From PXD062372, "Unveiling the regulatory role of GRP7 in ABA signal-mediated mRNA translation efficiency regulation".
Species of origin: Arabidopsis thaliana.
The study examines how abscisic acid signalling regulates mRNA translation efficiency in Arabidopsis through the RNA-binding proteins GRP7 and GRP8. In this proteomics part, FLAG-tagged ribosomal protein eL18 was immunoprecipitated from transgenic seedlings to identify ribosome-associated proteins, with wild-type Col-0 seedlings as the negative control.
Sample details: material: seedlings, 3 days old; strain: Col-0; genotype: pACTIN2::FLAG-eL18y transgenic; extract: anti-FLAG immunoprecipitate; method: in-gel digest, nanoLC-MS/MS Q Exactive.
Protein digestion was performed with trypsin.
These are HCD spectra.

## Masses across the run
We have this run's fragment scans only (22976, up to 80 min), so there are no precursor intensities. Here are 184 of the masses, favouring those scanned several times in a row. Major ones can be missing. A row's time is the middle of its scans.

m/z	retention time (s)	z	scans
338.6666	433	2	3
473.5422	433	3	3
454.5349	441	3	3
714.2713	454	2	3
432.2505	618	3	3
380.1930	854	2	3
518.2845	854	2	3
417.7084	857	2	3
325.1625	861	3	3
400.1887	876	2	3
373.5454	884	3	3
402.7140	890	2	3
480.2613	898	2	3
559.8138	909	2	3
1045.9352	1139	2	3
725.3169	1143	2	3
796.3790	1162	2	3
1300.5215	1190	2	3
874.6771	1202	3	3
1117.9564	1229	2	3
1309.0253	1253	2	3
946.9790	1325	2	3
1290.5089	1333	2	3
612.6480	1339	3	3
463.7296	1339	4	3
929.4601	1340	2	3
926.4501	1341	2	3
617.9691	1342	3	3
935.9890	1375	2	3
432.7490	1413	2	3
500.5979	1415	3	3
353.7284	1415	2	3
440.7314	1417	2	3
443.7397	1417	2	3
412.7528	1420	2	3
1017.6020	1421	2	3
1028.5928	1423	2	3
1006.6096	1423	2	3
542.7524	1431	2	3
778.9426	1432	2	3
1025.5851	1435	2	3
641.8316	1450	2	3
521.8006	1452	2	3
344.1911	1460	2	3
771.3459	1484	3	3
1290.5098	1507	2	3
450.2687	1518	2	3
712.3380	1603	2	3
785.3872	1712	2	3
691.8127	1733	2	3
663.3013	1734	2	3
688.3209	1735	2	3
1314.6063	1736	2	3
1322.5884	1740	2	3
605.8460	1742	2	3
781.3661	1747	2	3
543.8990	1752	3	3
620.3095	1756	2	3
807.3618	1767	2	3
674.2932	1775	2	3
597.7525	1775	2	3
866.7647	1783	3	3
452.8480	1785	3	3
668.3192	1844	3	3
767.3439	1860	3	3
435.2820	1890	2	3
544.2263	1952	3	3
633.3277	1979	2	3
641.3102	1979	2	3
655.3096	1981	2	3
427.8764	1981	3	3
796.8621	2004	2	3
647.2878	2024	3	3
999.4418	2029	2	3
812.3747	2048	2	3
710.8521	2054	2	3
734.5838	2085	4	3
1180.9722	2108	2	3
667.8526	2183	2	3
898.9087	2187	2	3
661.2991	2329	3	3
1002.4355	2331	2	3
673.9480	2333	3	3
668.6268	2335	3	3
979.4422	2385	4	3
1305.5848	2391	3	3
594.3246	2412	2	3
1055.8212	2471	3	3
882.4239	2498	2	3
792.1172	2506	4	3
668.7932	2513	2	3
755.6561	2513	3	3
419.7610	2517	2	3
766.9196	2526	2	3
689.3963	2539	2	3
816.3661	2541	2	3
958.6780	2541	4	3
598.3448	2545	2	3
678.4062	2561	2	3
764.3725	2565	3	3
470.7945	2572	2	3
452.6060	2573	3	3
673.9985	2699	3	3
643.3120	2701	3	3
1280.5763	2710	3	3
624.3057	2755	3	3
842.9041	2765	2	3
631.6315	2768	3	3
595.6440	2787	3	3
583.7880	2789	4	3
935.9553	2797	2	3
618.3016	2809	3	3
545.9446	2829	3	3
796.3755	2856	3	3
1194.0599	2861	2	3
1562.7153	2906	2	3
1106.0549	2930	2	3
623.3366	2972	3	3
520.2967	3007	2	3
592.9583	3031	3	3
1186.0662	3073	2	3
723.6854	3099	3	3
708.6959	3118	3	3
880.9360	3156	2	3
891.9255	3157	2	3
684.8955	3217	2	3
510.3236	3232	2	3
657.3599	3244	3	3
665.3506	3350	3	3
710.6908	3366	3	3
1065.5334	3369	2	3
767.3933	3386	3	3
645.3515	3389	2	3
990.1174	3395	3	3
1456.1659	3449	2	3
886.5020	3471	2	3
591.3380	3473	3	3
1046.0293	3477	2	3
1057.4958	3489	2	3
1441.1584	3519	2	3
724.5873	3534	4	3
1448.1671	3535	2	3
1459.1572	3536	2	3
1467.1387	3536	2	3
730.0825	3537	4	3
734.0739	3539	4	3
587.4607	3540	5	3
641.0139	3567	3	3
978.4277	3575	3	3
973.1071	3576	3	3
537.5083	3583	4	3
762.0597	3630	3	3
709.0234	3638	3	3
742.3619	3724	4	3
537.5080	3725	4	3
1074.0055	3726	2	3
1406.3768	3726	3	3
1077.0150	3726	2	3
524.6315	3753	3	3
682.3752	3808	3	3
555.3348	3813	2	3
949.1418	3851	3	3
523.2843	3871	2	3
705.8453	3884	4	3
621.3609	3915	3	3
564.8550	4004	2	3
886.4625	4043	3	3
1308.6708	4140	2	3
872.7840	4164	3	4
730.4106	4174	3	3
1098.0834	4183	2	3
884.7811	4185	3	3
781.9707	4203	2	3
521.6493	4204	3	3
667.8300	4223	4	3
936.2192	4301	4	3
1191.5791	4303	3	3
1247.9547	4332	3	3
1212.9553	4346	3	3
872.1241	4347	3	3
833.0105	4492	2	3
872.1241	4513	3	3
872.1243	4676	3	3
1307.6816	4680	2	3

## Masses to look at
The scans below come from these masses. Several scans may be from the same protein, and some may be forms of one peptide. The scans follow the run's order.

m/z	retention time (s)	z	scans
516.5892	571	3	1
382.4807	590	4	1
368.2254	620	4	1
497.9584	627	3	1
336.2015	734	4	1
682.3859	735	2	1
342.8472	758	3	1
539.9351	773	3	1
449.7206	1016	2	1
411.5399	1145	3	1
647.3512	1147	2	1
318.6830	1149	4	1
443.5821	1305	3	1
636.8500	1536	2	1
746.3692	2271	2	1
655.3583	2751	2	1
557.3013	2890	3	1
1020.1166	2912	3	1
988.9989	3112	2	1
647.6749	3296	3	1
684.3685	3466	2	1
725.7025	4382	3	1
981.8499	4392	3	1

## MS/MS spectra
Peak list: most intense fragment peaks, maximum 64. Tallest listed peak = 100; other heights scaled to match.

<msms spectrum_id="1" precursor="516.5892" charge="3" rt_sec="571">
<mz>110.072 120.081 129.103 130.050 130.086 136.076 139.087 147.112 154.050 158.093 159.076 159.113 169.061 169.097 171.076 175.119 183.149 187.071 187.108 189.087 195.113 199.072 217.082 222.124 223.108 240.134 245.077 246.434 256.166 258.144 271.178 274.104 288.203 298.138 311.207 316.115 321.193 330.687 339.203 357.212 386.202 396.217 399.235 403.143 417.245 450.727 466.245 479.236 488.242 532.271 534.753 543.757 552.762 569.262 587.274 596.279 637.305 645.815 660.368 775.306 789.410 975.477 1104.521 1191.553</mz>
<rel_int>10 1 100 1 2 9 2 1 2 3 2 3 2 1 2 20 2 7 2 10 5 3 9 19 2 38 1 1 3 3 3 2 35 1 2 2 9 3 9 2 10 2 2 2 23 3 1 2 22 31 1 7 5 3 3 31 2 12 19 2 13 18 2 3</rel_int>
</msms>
Potential peptides:
#1 EKVSEGEEKDELR [99%]
Fragment annotation: 175.119 [y1], 288.203 [y2], 417.245 [y3], 532.271 [y4], 660.368 [y5], 330.687 [y5(2+)], 789.410 [y6], 975.477 [y8], 488.242 [y8(2+)], 1104.521 [y9], 552.762 [y9(2+)], 1191.553 [y10], 596.279 [y10(2+)], 645.815 [y11(2+)], 258.144 [b2], 357.212 [b3], 158.093 [y1-NH3], 271.178 [y2-NH3], 399.235 [y3-H2O], 386.202 [y6-H2O(2+)], 450.727 [y7-H2O(2+)], 479.236 [y8-H2O(2+)], 543.757 [y9-H2O(2+)], 587.274 [y10-H2O(2+)], 637.305 [y11-NH3(2+)], 240.134 [b2-H2O], 339.203 [b3-H2O], 159.076 [internal EG-CO], 159.113 [internal VS-CO], 169.061 [internal EG-H2O], 169.097 [internal VS-H2O], 187.071 [internal EG], 187.108 [internal VS], 189.087 [internal SE-CO], 199.072 [internal SE-H2O], 217.082 [internal SE], 245.077 [internal DE], 274.104 [internal SEG], 316.115 [internal EGE], 403.143 [internal SEGE]

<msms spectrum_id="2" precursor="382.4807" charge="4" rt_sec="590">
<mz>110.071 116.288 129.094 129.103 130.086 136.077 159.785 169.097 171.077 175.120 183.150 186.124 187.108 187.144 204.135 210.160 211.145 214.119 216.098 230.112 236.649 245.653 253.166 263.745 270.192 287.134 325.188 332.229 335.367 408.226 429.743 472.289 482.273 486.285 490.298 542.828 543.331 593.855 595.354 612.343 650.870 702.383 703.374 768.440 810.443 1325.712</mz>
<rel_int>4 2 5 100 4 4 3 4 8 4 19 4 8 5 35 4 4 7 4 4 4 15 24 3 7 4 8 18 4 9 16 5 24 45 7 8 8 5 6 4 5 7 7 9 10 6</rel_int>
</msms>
Potential peptides:
#1 KVNTLIRPDGTKK(cam) [70%]
#2 KVNTLIRPDGTK(cam)K [5%]
The fragments leave the site open.
Fragment annotation (first sequence): 204.135 [y1], 332.229 [y2], 490.298 [y4], 245.653 [y4(2+)], 702.383 [y6], 429.743 [y7(2+)], 486.285 [y8(2+)], 542.828 [y9(2+)], 186.124 [y1-H2O], 187.108 [y1-NH3], 472.289 [y4-H2O], 236.649 [y4-H2O(2+)], 210.160 [b2-H2O], 211.145 [b2-NH3], 325.188 [b3-NH3], 482.273 [internal IRPD], 543.331 [y9(2+) 13C]

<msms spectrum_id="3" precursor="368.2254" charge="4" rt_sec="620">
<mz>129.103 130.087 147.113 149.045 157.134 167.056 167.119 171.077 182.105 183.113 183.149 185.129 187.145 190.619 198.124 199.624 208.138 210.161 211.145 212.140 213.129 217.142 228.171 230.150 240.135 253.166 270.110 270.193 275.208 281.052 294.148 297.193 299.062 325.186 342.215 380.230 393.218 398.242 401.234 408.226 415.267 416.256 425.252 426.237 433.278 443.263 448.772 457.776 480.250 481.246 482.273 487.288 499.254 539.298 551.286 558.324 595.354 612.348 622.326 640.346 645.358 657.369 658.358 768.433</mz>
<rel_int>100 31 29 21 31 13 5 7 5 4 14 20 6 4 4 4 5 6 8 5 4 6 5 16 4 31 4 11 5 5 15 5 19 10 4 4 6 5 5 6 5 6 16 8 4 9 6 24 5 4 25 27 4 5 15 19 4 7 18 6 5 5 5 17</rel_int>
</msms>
Potential peptides:
#1 KVNTLIRPDGTKK [99%]
Fragment annotation: 147.113 [y1], 275.208 [y2], 433.278 [y4], 217.142 [y4(2+)], 645.358 [y6], 401.234 [y7(2+)], 457.776 [y8(2+)], 228.171 [b2], 342.215 [b3], 443.263 [b4], 129.103 [y1-H2O], 130.087 [y1-NH3], 415.267 [y4-H2O], 416.256 [y4-NH3], 208.138 [y4-H2O(2+)], 448.772 [y8-H2O(2+)], 210.161 [b2-H2O], 211.145 [b2-NH3], 325.186 [b3-NH3], 425.252 [b4-H2O], 426.237 [b4-NH3], 213.129 [b4-H2O(2+)], 270.110 [internal PDG], 482.273 [internal IRPD], 499.254 [internal PDGTK]

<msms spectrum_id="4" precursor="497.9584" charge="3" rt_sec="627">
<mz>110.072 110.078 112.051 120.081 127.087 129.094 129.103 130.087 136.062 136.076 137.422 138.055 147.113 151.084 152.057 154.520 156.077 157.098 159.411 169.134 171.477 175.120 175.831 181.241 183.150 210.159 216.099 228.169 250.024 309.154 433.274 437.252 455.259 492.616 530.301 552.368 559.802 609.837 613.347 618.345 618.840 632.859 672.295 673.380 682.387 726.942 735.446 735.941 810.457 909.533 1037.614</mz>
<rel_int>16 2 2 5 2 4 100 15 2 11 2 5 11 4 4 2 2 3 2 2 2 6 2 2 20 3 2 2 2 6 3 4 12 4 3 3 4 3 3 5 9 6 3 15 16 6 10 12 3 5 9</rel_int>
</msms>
Potential peptides:
#1 KVNTLIRPDGTKK with a sodium ion in place of a proton (+21.982 Da) (unlocalised) [40%]
Fragment annotation: 147.113 [y1], 433.274 [y4], 632.859 [y11(2+)], 682.387 [y12(2+)], 455.259 [y12(3+)], 228.169 [b2], 530.301 [b9(2+)], 673.380 [b12(2+)], 129.103 [y1-H2O], 130.087 [y1-NH3], 210.159 [b2-H2O]

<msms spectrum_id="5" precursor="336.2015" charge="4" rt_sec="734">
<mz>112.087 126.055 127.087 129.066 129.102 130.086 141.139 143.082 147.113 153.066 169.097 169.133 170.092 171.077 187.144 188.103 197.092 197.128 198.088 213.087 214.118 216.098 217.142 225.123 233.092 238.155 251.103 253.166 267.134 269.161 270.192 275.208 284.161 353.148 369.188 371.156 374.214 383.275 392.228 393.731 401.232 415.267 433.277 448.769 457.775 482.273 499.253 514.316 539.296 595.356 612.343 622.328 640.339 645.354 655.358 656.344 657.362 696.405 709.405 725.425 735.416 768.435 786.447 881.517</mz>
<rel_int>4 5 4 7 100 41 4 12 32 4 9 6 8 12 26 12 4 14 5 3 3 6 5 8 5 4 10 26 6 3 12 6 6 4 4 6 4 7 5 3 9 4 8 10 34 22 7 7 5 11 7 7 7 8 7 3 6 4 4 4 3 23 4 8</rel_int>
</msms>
Relative to scan 3, this peptide measures about 128.10 Da lighter. The peaks in common include that scan's y1, y2, y4, y4(2+), y6, y7(2+) and y8(2+). Moved by the same mass: that scan's b3 to 214.118 (b2 here).
Potential peptides:
#1 VNTLIRPDGTKK [99%]
Fragment annotation: 147.113 [y1], 275.208 [y2], 433.277 [y4], 217.142 [y4(2+)], 645.354 [y6], 401.232 [y7(2+)], 457.775 [y8(2+)], 514.316 [y9(2+)], 214.118 [b2], 129.102 [y1-H2O], 130.086 [y1-NH3], 415.267 [y4-H2O], 392.228 [y7-H2O(2+)], 448.769 [y8-H2O(2+)], 197.092 [b2-NH3], 369.188 [internal RPD], 371.156 [internal PDGT], 383.275 [internal LIR], 482.273 [internal IRPD], 499.253 [internal PDGTK], 112.087 [imm R-NH3]

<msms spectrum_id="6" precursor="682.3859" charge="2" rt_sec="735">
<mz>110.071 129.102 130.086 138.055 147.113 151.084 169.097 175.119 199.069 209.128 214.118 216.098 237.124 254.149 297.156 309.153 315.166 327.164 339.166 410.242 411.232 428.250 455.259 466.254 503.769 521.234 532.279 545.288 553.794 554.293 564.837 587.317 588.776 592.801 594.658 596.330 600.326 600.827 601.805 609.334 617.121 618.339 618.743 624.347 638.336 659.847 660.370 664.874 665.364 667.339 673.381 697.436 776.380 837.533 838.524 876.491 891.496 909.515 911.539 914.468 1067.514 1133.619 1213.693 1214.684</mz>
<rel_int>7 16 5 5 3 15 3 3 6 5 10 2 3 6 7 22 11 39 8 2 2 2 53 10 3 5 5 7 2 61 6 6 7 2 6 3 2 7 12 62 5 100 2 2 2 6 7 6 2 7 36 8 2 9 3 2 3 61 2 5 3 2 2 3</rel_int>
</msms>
Compared with scan 5, this peptide measures about 21.98 Da heavier. Shared peaks include that scan's b2 and y1. Moved by the same mass: scan 5's y6 to 667.339.
Potential peptides:
#1 VNTLIRPDGTKK plus a sodium ion in place of a proton (+21.982 Da), site not determined [90%]
Fragment annotation: 147.113 [y1], 667.339 [y6], 214.118 [b2], 315.166 [b3], 428.250 [b4], 697.436 [b6], 466.254 [b8(2+)], 545.288 [b10(2+)], 609.334 [b11(2+)], 129.102 [y1-H2O], 130.086 [y1-NH3], 1133.619 [y10-NH3], 297.156 [b3-H2O], 410.242 [b4-H2O], 914.468 [b8-NH3], 600.326 [b11-H2O(2+)], 600.827 [b11-NH3(2+)], 673.381 [precursor-H2O(2+)], 521.234 [internal PD(na)GTK]

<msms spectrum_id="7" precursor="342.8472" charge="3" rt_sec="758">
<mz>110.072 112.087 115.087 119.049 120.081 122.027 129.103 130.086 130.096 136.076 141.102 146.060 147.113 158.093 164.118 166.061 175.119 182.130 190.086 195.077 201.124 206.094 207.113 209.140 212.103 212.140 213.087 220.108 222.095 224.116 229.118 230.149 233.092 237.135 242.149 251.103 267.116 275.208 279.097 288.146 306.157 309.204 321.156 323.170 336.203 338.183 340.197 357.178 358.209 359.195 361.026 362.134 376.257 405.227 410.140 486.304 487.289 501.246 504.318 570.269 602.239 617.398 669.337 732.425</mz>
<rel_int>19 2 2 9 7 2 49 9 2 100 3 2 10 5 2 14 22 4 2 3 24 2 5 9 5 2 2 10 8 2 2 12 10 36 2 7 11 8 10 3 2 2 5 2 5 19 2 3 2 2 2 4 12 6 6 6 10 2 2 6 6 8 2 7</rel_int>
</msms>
Potential peptides:
#1 MYDIQTKK [99%]
Fragment annotation: 147.113 [y1], 275.208 [y2], 376.257 [y3], 504.318 [y4], 617.398 [y5], 309.204 [y5(2+)], 732.425 [y6], 410.140 [b3], 129.103 [y1-H2O], 130.086 [y1-NH3], 486.304 [y4-H2O], 487.289 [y4-NH3], 358.209 [y6-NH3(2+)], 267.116 [a2], 357.178 [internal DIQ], 136.076 [imm Y]

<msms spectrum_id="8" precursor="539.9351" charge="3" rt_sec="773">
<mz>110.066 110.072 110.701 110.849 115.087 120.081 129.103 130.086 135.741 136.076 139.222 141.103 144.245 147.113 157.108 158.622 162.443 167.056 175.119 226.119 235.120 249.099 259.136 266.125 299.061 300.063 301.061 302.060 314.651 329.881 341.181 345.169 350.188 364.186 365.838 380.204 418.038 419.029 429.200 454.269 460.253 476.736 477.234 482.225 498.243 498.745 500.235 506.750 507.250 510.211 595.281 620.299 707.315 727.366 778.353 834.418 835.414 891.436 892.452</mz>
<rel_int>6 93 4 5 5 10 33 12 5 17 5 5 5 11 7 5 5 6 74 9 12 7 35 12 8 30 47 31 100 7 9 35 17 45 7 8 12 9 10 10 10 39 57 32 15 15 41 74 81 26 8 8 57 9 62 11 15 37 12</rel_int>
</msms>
Potential peptides:
#1 HPQHQVIASC(cam)GLDR [99%]
Fragment annotation: 175.119 [y1], 460.253 [y4], 707.315 [y6], 778.353 [y7], 891.436 [y8], 235.120 [b2], 500.235 [b4], 314.651 [b5(2+)], 727.366 [b6], 364.186 [b6(2+)], 157.108 [y1-H2O], 345.169 [b3-H2O], 482.225 [b4-H2O], 226.119 [internal PQ], 266.125 [internal QH], 110.072 [imm H]

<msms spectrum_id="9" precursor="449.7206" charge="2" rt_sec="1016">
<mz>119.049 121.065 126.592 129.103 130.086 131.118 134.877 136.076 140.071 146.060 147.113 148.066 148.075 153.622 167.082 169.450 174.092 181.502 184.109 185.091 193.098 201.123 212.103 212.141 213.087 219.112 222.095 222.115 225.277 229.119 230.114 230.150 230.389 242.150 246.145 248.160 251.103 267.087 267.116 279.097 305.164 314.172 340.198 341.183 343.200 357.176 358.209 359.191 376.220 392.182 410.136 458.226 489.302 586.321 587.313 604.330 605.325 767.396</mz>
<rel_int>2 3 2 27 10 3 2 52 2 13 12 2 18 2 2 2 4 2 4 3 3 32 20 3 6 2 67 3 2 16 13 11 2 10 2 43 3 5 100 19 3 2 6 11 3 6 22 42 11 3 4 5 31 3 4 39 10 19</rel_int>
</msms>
Compared with scan 7, this peptide measures about 128.09 Da lighter. Recurring here: that scan's b3 and y1. Shifted by that mass: that scan's y3 to 248.160 (y2 here), y4 to 376.220 (y3 here), y5 to 489.302 (y4 here), y6 to 604.330 (y5 here).
Potential peptides:
#1 MYDIQTK [99%]
Fragment annotation: 147.113 [y1], 248.160 [y2], 376.220 [y3], 489.302 [y4], 604.330 [y5], 767.396 [y6], 410.136 [b3], 129.103 [y1-H2O], 130.086 [y1-NH3], 230.150 [y2-H2O], 358.209 [y3-H2O], 359.191 [y3-NH3], 586.321 [y5-H2O], 267.116 [a2], 201.123 [internal DI-CO], 212.103 [internal QT-H2O], 229.119 [internal DI], 230.114 [internal QT], 242.150 [internal IQ], 251.103 [internal YD-CO], 279.097 [internal YD], 343.200 [internal IQT], 357.176 [internal DIQ], 392.182 [internal YDI], 458.226 [internal DIQT], 136.076 [imm Y]

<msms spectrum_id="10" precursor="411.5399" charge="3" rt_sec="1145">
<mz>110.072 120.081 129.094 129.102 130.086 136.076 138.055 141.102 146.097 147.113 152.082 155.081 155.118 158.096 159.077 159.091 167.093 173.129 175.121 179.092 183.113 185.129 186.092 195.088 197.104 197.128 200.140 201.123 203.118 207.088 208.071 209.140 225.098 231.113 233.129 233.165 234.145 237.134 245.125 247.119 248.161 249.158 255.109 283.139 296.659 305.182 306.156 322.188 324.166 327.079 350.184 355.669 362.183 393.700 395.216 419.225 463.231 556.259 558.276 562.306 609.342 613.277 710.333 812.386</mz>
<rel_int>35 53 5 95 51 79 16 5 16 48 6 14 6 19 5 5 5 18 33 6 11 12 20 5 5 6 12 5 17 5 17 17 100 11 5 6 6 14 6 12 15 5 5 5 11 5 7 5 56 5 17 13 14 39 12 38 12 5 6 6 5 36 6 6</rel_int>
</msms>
Potential peptides: no peptide assigned

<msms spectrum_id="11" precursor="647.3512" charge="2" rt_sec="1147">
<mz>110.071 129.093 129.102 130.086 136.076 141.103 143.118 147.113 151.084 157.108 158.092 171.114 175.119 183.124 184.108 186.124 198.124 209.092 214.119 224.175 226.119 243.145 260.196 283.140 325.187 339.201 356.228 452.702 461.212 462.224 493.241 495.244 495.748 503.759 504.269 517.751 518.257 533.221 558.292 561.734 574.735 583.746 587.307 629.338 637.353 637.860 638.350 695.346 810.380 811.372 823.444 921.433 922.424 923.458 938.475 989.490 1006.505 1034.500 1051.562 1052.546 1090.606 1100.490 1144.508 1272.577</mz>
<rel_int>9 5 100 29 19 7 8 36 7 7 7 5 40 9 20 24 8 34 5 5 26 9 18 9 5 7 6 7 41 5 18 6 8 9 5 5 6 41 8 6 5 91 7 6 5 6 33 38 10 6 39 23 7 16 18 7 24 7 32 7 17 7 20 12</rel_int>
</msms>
Potential peptides:
#1 NKLDHYQILK + a sodium ion in place of a proton (+21.982 Da) (site open) [90%]
Fragment annotation: 147.113 [y1], 260.196 [y2], 938.475 [y7], 1051.562 [y8], 243.145 [b2], 356.228 [b3], 493.241 [b4], 921.433 [b7], 461.212 [b7(2+)], 1034.500 [b8], 517.751 [b8(2+)], 129.102 [y1-H2O], 130.086 [y1-NH3], 226.119 [b2-NH3], 339.201 [b3-NH3], 452.702 [b7-NH3(2+)], 1006.505 [a8], 638.350 [precursor-H2O(2+)], 110.071 [imm H], 136.076 [imm Y], 518.257 [b8(2+) 13C]

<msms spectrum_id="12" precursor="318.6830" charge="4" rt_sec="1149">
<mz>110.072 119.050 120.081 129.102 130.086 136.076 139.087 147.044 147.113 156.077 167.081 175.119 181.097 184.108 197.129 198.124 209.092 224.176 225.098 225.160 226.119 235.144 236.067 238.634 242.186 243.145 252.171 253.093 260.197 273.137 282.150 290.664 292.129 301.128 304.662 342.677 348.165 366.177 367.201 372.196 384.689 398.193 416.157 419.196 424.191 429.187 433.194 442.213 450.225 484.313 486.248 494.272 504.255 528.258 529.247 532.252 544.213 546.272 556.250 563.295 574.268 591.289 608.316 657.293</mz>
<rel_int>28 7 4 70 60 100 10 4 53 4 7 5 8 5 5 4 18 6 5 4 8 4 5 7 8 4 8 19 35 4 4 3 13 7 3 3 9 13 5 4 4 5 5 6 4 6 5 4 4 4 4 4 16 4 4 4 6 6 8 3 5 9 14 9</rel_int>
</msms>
Against scan 11, the neutral mass is about 21.98 Da lighter. The peaks in common include that scan's b2, y1 and y2. Moved by the same mass, divided by the ion's charge: that scan's b7(2+) to 450.225.
Potential peptides:
#1 NKLDHYQILK [99%]
Fragment annotation: 147.113 [y1], 260.197 [y2], 243.145 [b2], 608.316 [b5], 304.662 [b5(2+)], 450.225 [b7(2+)], 129.102 [y1-H2O], 130.086 [y1-NH3], 242.186 [y2-H2O], 484.313 [y4-NH3], 226.119 [b2-NH3], 591.289 [b5-NH3], 225.098 [internal DH-CO], 253.093 [internal DH], 273.137 [internal HY-CO], 292.129 [internal YQ], 301.128 [internal HY], 366.177 [internal LDH], 416.157 [internal DHY], 429.187 [internal HYQ], 494.272 [internal KLDH], 544.213 [internal DHYQ], 110.072 [imm H], 136.076 [imm Y]

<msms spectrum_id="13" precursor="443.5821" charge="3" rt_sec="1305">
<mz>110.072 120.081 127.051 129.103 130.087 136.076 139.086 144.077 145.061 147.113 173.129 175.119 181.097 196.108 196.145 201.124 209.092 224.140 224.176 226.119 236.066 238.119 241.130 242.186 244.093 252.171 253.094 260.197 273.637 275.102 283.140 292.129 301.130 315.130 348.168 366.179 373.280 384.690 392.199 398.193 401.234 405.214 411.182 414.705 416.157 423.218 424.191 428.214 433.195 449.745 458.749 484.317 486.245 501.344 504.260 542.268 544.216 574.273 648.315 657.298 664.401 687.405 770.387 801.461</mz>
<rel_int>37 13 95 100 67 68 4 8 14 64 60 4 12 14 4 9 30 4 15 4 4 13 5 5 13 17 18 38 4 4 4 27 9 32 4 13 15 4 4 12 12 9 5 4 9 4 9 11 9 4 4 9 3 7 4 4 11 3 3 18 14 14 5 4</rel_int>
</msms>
Potential peptides:
#1 (cam)-NKLDHYQILK [45%]
#2 NK(cam)LDHYQILK [20%]
The fragments leave the site open.
Fragment annotation (first sequence): 147.113 [y1], 260.197 [y2], 373.280 [y3], 501.344 [y4], 664.401 [y5], 801.461 [y6], 401.234 [y6(2+)], 458.749 [y7(2+)], 414.705 [b6(2+)], 129.103 [y1-H2O], 130.087 [y1-NH3], 242.186 [y2-H2O], 484.317 [y4-NH3], 449.745 [y7-H2O(2+)], 283.140 [b2-NH3], 648.315 [b5-NH3], 144.077 [a1], 366.179 [internal LDH], 405.214 [internal YQI], 416.157 [internal DHY], 542.268 [internal HYQI], 544.216 [internal DHYQ], 110.072 [imm H], 136.076 [imm Y]

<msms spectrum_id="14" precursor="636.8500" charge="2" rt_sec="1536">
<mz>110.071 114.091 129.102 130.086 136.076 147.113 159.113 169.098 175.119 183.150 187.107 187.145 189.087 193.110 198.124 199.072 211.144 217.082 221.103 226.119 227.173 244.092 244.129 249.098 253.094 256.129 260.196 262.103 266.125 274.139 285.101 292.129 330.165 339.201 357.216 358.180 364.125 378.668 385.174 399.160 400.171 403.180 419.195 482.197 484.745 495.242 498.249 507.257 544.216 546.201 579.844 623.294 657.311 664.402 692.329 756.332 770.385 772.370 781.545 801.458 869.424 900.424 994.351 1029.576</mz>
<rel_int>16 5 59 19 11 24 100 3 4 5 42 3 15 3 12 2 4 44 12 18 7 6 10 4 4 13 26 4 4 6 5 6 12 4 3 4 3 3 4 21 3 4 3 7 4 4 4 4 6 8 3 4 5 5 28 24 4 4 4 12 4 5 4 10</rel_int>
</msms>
Relative to scan 12, the neutral mass is about 0.98 Da heavier. Shared peaks include that scan's y1 and y2. Shifted by that mass: that scan's b2 to 244.129.
Potential peptides:
#1 N(deam)KLDHYQILK [99%]
Fragment annotation: 147.113 [y1], 260.196 [y2], 664.402 [y5], 801.458 [y6], 1029.576 [y8], 244.129 [b2], 357.216 [b3], 772.370 [b6], 900.424 [b7], 507.257 [b8(2+)], 129.102 [y1-H2O], 130.086 [y1-NH3], 226.119 [b2-H2O], 339.201 [b3-H2O], 498.249 [b8-H2O(2+)], 544.216 [internal DHYQ], 110.071 [imm H], 136.076 [imm Y]

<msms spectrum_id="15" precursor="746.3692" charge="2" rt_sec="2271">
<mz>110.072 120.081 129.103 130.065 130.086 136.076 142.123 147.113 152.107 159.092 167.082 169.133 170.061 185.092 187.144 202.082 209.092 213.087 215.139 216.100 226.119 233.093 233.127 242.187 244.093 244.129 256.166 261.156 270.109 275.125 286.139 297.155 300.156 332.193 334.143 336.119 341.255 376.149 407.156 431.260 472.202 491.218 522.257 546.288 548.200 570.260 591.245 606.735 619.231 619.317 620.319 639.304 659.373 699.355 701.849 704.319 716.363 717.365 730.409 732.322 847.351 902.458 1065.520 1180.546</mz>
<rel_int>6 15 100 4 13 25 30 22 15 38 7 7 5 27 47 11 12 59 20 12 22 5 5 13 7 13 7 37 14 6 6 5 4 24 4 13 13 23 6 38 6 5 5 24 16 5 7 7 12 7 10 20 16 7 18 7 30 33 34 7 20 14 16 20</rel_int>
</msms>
Potential peptides:
#1 LTPDYD(cam)ALDVANK [90%]
Fragment annotation: 147.113 [y1], 261.156 [y2], 332.193 [y3], 431.260 [y4], 546.288 [y5], 659.373 [y6], 730.409 [y7], 902.458 [y8], 1065.520 [y9], 1180.546 [y10], 639.304 [y11(2+)], 215.139 [b2], 129.103 [y1-H2O], 130.086 [y1-NH3], 244.129 [y2-NH3], 187.144 [a2], 286.139 [internal DVA], 300.156 [internal ALD], 376.149 [internal PDY], 407.156 [internal YD(cam)A], 472.202 [internal D(cam)ALD], 548.200 [internal PDYD(cam)], 619.231 [internal PDYD(cam)A], 732.322 [internal PDYD(cam)AL], 136.076 [imm Y]

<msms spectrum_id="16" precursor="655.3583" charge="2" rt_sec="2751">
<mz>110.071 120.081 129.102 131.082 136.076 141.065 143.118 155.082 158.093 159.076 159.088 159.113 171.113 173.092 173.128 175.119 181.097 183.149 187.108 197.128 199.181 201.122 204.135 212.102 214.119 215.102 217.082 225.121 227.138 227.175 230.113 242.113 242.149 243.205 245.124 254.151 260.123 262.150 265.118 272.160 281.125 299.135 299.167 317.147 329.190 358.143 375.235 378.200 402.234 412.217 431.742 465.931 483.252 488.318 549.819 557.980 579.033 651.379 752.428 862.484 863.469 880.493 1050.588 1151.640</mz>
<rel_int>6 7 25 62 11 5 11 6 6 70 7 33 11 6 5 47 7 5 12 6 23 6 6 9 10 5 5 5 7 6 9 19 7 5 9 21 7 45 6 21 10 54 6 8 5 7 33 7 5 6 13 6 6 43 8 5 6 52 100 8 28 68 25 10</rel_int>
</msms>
Potential peptides:
#1 SATGLQTYLLSR [99%]
Fragment annotation: 175.119 [y1], 262.150 [y2], 375.235 [y3], 488.318 [y4], 651.379 [y5], 752.428 [y6], 880.493 [y7], 1050.588 [y9], 1151.640 [y10], 159.076 [b2], 260.123 [b3], 317.147 [b4], 158.093 [y1-NH3], 245.124 [y2-NH3], 862.484 [y7-H2O], 863.469 [y7-NH3], 431.742 [y7-H2O(2+)], 141.065 [b2-H2O], 242.113 [b3-H2O], 299.135 [b4-H2O], 412.217 [b5-H2O], 131.082 [a2], 143.118 [internal GL-CO], 155.082 [internal AT-H2O], 171.113 [internal GL], 173.092 [internal AT], 173.128 [internal LS-CO], 199.181 [internal LL-CO], 201.122 [internal LS], 212.102 [internal QT-H2O], 227.175 [internal LL], 230.113 [internal QT], 242.149 [internal LQ], 254.151 [internal TGL-H2O], 265.118 [internal TY], 272.160 [internal TGL], 378.200 [internal TYL], 136.076 [imm Y]

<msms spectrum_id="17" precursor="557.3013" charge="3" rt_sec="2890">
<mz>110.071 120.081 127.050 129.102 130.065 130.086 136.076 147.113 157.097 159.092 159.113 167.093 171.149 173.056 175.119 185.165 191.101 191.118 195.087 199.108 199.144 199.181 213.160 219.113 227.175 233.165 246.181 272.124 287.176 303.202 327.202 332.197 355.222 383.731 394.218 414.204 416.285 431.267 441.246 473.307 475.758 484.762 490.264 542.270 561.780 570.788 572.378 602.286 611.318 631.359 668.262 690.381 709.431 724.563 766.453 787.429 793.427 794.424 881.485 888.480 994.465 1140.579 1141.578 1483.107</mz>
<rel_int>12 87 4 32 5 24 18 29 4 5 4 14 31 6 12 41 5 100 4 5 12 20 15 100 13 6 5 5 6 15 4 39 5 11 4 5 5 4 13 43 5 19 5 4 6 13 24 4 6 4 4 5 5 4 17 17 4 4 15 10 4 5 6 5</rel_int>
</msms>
Potential peptides:
#1 AFIVVGDSN(deam)GHVGLGVK [99%]
Fragment annotation: 147.113 [y1], 246.181 [y2], 303.202 [y3], 416.285 [y4], 473.307 [y5], 572.378 [y6], 709.431 [y7], 355.222 [y7(2+)], 766.453 [y8], 383.731 [y8(2+)], 881.485 [y9], 441.246 [y9(2+)], 484.762 [y10(2+)], 542.270 [y11(2+)], 1140.579 [y12], 570.788 [y12(2+)], 219.113 [b2], 332.197 [b3], 431.267 [b4], 129.102 [y1-H2O], 130.086 [y1-NH3], 475.758 [y10-H2O(2+)], 561.780 [y12-H2O(2+)], 611.318 [y13-H2O(2+)], 191.118 [a2], 157.097 [internal VG], 167.093 [internal GH-CO], 171.149 [internal VV-CO], 173.056 [internal GD], 185.165 [internal IV-CO], 195.087 [internal GH], 199.144 [internal VV], 213.160 [internal IV], 272.124 [internal VGD], 327.202 [internal VGLG], 110.071 [imm H], 120.081 [imm F], 1141.578 [y12 13C]

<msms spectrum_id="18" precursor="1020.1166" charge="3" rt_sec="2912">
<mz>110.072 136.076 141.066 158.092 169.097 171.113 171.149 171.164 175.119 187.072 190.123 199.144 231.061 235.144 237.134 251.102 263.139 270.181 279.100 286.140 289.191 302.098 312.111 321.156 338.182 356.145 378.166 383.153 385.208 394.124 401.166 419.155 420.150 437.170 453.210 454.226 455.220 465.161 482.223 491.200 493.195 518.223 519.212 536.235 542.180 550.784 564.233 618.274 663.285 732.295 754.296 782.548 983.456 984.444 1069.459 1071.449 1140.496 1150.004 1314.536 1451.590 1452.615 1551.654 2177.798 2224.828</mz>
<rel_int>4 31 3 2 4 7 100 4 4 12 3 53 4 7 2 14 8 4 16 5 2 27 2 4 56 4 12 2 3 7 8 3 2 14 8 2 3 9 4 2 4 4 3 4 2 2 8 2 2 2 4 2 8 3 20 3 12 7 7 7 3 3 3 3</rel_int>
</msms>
Potential peptides:
#1 VVADDYVTDDSGTGIVHC(pam)APAFGEDDYR [40%]
Fragment annotation: 175.119 [y1], 338.182 [y2], 453.210 [y3], 754.296 [y6], 1069.459 [y9], 1140.496 [y10], 1314.536 [y11], 1451.590 [y12], 199.144 [b2], 270.181 [b3], 385.208 [b4], 158.092 [y1-NH3], 321.156 [y2-NH3], 482.223 [b5-H2O], 171.149 [a2], 169.097 [internal AP], 171.113 [internal VA], 187.072 [internal AD], 231.061 [internal DD], 235.144 [internal YV-CO], 237.134 [internal VH], 251.102 [internal DY-CO], 263.139 [internal YV], 279.100 [internal DY], 286.140 [internal VAD], 302.098 [internal ADD], 312.111 [internal HC(pam)], 378.166 [internal DYV], 394.124 [internal DDY], 401.166 [internal VADD], 465.161 [internal ADDY], 493.195 [internal DDYV], 110.072 [imm H], 136.076 [imm Y]

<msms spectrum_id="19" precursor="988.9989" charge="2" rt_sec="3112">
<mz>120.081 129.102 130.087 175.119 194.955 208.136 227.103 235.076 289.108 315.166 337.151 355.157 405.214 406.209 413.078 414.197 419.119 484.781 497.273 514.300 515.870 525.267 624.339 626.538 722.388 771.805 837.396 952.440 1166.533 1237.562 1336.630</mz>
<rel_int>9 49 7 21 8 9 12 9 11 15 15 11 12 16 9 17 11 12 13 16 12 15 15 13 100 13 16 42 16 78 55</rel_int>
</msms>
Potential peptides:
#1 KGENLVVAVDDDGLFTER [99%]
Fragment annotation: 175.119 [y1], 405.214 [y3], 722.388 [y6], 837.396 [y7], 952.440 [y8], 1166.533 [y10], 1237.562 [y11], 1336.630 [y12], 315.166 [b3], 525.267 [b5-NH3], 624.339 [b6-NH3], 414.197 [internal GENL], 120.081 [imm F]

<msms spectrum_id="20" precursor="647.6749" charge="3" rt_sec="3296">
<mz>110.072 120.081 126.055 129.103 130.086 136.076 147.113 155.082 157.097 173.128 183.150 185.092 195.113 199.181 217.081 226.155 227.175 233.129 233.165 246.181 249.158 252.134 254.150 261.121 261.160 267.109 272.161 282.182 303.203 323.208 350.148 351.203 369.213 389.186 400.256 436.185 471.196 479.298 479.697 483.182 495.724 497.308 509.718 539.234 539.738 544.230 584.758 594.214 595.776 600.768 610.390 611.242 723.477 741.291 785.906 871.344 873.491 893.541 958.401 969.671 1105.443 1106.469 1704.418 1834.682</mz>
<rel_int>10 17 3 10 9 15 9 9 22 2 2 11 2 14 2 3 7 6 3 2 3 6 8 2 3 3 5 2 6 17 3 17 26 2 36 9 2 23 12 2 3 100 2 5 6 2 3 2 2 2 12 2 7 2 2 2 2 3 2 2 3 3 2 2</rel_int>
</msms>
Potential peptides:
#1 SPYQEHTDFLLIPPGVK [99%]
Fragment annotation: 147.113 [y1], 246.181 [y2], 303.203 [y3], 400.256 [y4], 497.308 [y5], 249.158 [y5(2+)], 610.390 [y6], 723.477 [y7], 185.092 [b2], 479.697 [b8(2+)], 129.103 [y1-H2O], 130.086 [y1-NH3], 544.230 [b9-H2O(2+)], 600.768 [b10-H2O(2+)], 157.097 [a2], 155.082 [internal PG], 195.113 [internal PP], 199.181 [internal LL-CO], 217.081 [internal TD], 227.175 [internal LL], 233.165 [internal FL-CO], 252.134 [internal PPG], 254.150 [internal PGV], 261.160 [internal FL], 267.109 [internal EH], 351.203 [internal PPGV], 483.182 [internal EHTD], 110.072 [imm H], 120.081 [imm F], 136.076 [imm Y]

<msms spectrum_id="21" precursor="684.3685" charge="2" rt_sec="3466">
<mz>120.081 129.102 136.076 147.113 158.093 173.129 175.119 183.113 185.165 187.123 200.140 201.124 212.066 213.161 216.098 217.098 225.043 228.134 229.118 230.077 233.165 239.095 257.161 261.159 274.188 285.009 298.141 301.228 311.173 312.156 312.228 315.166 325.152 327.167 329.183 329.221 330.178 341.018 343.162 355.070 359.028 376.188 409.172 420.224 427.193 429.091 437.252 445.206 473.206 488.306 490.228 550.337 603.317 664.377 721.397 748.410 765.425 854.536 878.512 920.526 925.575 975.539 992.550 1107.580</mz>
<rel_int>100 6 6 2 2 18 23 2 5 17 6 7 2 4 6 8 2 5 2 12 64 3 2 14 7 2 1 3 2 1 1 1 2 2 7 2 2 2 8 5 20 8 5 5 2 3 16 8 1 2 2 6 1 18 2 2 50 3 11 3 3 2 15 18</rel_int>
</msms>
Potential peptides:
#1 FLDNLTNIYVR [99%]
Fragment annotation: 175.119 [y1], 274.188 [y2], 437.252 [y3], 550.337 [y4], 664.377 [y5], 765.425 [y6], 878.512 [y7], 992.550 [y8], 1107.580 [y9], 261.159 [b2], 376.188 [b3], 490.228 [b4], 603.317 [b5], 158.093 [y1-NH3], 257.161 [y2-NH3], 420.224 [y3-NH3], 975.539 [y8-NH3], 473.206 [b4-NH3], 233.165 [a2], 200.140 [internal NL-CO], 201.124 [internal LD-CO], 216.098 [internal TN], 228.134 [internal NL], 229.118 [internal LD], 230.077 [internal DN], 311.173 [internal NLT-H2O], 329.183 [internal NLT], 343.162 [internal LDN], 120.081 [imm F], 136.076 [imm Y]

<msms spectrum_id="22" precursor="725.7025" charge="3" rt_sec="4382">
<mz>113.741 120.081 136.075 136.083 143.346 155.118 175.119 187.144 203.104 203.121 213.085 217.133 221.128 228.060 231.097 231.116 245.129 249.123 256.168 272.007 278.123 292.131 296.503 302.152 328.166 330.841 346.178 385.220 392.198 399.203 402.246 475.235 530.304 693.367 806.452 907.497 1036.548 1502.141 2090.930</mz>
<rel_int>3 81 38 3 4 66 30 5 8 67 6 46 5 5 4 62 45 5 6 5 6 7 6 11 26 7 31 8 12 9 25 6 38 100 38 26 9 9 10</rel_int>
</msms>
Potential peptides:
#1 VMAPFTPFFTETLYQNLR [99%]
Fragment annotation: 175.119 [y1], 402.246 [y3], 530.304 [y4], 693.367 [y5], 806.452 [y6], 907.497 [y7], 1036.548 [y8], 231.116 [b2], 302.152 [b3], 399.203 [b4], 385.220 [y3-NH3], 203.121 [a2], 203.104 [internal TE-CO], 213.085 [internal TE-H2O], 217.133 [internal PF-CO], 221.128 [internal FT-CO], 231.097 [internal TE], 245.129 [internal PF], 249.123 [internal FT], 292.131 [internal YQ], 328.166 [internal PFT-H2O], 346.178 [internal PFT], 392.198 [internal PFF], 120.081 [imm F], 136.075 [imm Y]

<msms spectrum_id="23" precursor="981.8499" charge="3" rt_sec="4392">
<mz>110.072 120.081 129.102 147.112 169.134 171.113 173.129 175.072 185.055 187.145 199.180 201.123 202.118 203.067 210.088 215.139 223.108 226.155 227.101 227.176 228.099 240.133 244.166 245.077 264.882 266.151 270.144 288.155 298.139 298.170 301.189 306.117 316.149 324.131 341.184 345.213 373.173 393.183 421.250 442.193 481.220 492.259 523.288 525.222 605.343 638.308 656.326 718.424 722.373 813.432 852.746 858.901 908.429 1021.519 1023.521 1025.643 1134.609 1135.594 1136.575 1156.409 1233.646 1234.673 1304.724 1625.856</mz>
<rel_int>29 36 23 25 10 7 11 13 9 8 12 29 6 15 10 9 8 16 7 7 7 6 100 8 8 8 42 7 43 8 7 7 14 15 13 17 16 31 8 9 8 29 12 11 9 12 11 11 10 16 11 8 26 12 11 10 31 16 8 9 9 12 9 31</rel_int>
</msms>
Potential peptides:
#1 DSIGSTLLLSSLMPSHAVIIADETFTPK [90%]
Fragment annotation: 147.112 [y1], 244.166 [y2], 345.213 [y3], 722.373 [y6], 908.429 [y8], 1021.519 [y9], 1134.609 [y10], 1304.724 [y12], 1625.856 [y15], 813.432 [y15(2+)], 1135.594 [y21(2+)], 203.067 [b2], 316.149 [b3], 373.173 [b4], 129.102 [y1-H2O], 226.155 [y2-H2O], 1233.646 [y23-H2O(2+)], 185.055 [b2-H2O], 298.139 [b3-H2O], 442.193 [b5-H2O], 656.326 [b7-H2O], 175.072 [a2], 288.155 [a3], 171.113 [internal IG], 173.129 [internal SI-CO], 187.145 [internal TL-CO], 199.180 [internal LL-CO], 201.123 [internal SI], 215.139 [internal TL], 227.176 [internal LL], 245.077 [internal DE], 492.259 [internal PSHAV], 605.343 [internal PSHAVI], 110.072 [imm H], 120.081 [imm F]

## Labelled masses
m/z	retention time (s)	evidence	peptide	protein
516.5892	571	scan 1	EKVSEGEEKDELR	Transducin/WD40 repeat-like superfamily protein (A0A1P8AW47)
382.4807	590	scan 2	KVNTLIRPDGTKK(cam) (uncertain)	RPL23AA (or a close relative), if the peptide is right
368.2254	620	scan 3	KVNTLIRPDGTKK	RPL23AA (or a close relative)
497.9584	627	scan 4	KVNTLIRPDGTKK and a sodium ion in place of a proton (+21.982 Da), position not fixed by the fragments (only a guess)	RPL23AA (or a close relative), if the peptide is right
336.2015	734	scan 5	VNTLIRPDGTKK	RPL23AA (or a close relative)
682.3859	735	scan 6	VNTLIRPDGTKK and a sodium ion in place of a proton (+21.982 Da), position not fixed by the fragments	RPL23AA (or a close relative)
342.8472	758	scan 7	MYDIQTKK	RPL23AA (or a close relative)
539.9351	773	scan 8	HPQHQVIASC(cam)GLDR	Transducin/WD40 repeat-like superfamily protein (A0A1P8AW47)
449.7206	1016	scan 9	MYDIQTK	RPL23AA (or a close relative)
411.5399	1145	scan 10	not assigned	-
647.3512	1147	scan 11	NKLDHYQILK with a sodium ion in place of a proton (+21.982 Da); the site is not settled	RPL23AA (or a close relative)
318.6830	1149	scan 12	NKLDHYQILK	RPL23AA (or a close relative)
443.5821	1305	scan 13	(cam)-NKLDHYQILK (only a guess)	RPL23AA (or a close relative), if the peptide is right
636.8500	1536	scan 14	N(deam)KLDHYQILK	RPL23AA (or a close relative)
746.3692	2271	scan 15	LTPDYD(cam)ALDVANK	RPL23AA (or a close relative)
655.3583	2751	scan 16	SATGLQTYLLSR	At4g10320
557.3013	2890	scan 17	AFIVVGDSN(deam)GHVGLGVK	RPS2D
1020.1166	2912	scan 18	VVADDYVTDDSGTGIVHC(pam)APAFGEDDYR (only a guess)	At4g10320, if the peptide is right
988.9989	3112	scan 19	KGENLVVAVDDDGLFTER	At4g10320
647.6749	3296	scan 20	SPYQEHTDFLLIPPGVK	RPS2D
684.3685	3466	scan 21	FLDNLTNIYVR	At4g10320
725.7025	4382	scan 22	VMAPFTPFFTETLYQNLR	At4g10320
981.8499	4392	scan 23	DSIGSTLLLSSLMPSHAVIIADETFTPK	At4g10320

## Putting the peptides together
- Scans 1 and 8: 2 peptides of Transducin/WD40 repeat-like superfamily protein (At1g29320, A0A1P8AW47). These scans cover residues 311-324 and 437-449 of its 469 residues.
- Scans 3, 5, 6, 7, 9, 11, 12, 14 and 15: 6 peptides of Large ribosomal subunit protein uL23z (RPL23AA, Q8LD46). These scans cover residues 67-76, 114-133 and 138-150 of its 154 residues. Each could also come from a close relative. Scans 2, 4 and 13 may belong here too.
- Scans 16, 19, 21, 22 and 23: 5 peptides of Isoleucine--tRNA ligase, cytoplasmic (At4g10320, F4JLM5). These scans cover residues 374-391, 758-768, 800-817, 1062-1089 and 1130-1141 of its 1190 residues. Scan 18 may belong here too.
- Scans 17 and 20: 2 peptides of Small ribosomal subunit protein uS5w (RPS2D, Q9SCM3). These scans cover residues 111-127 and 249-265 of its 276 residues.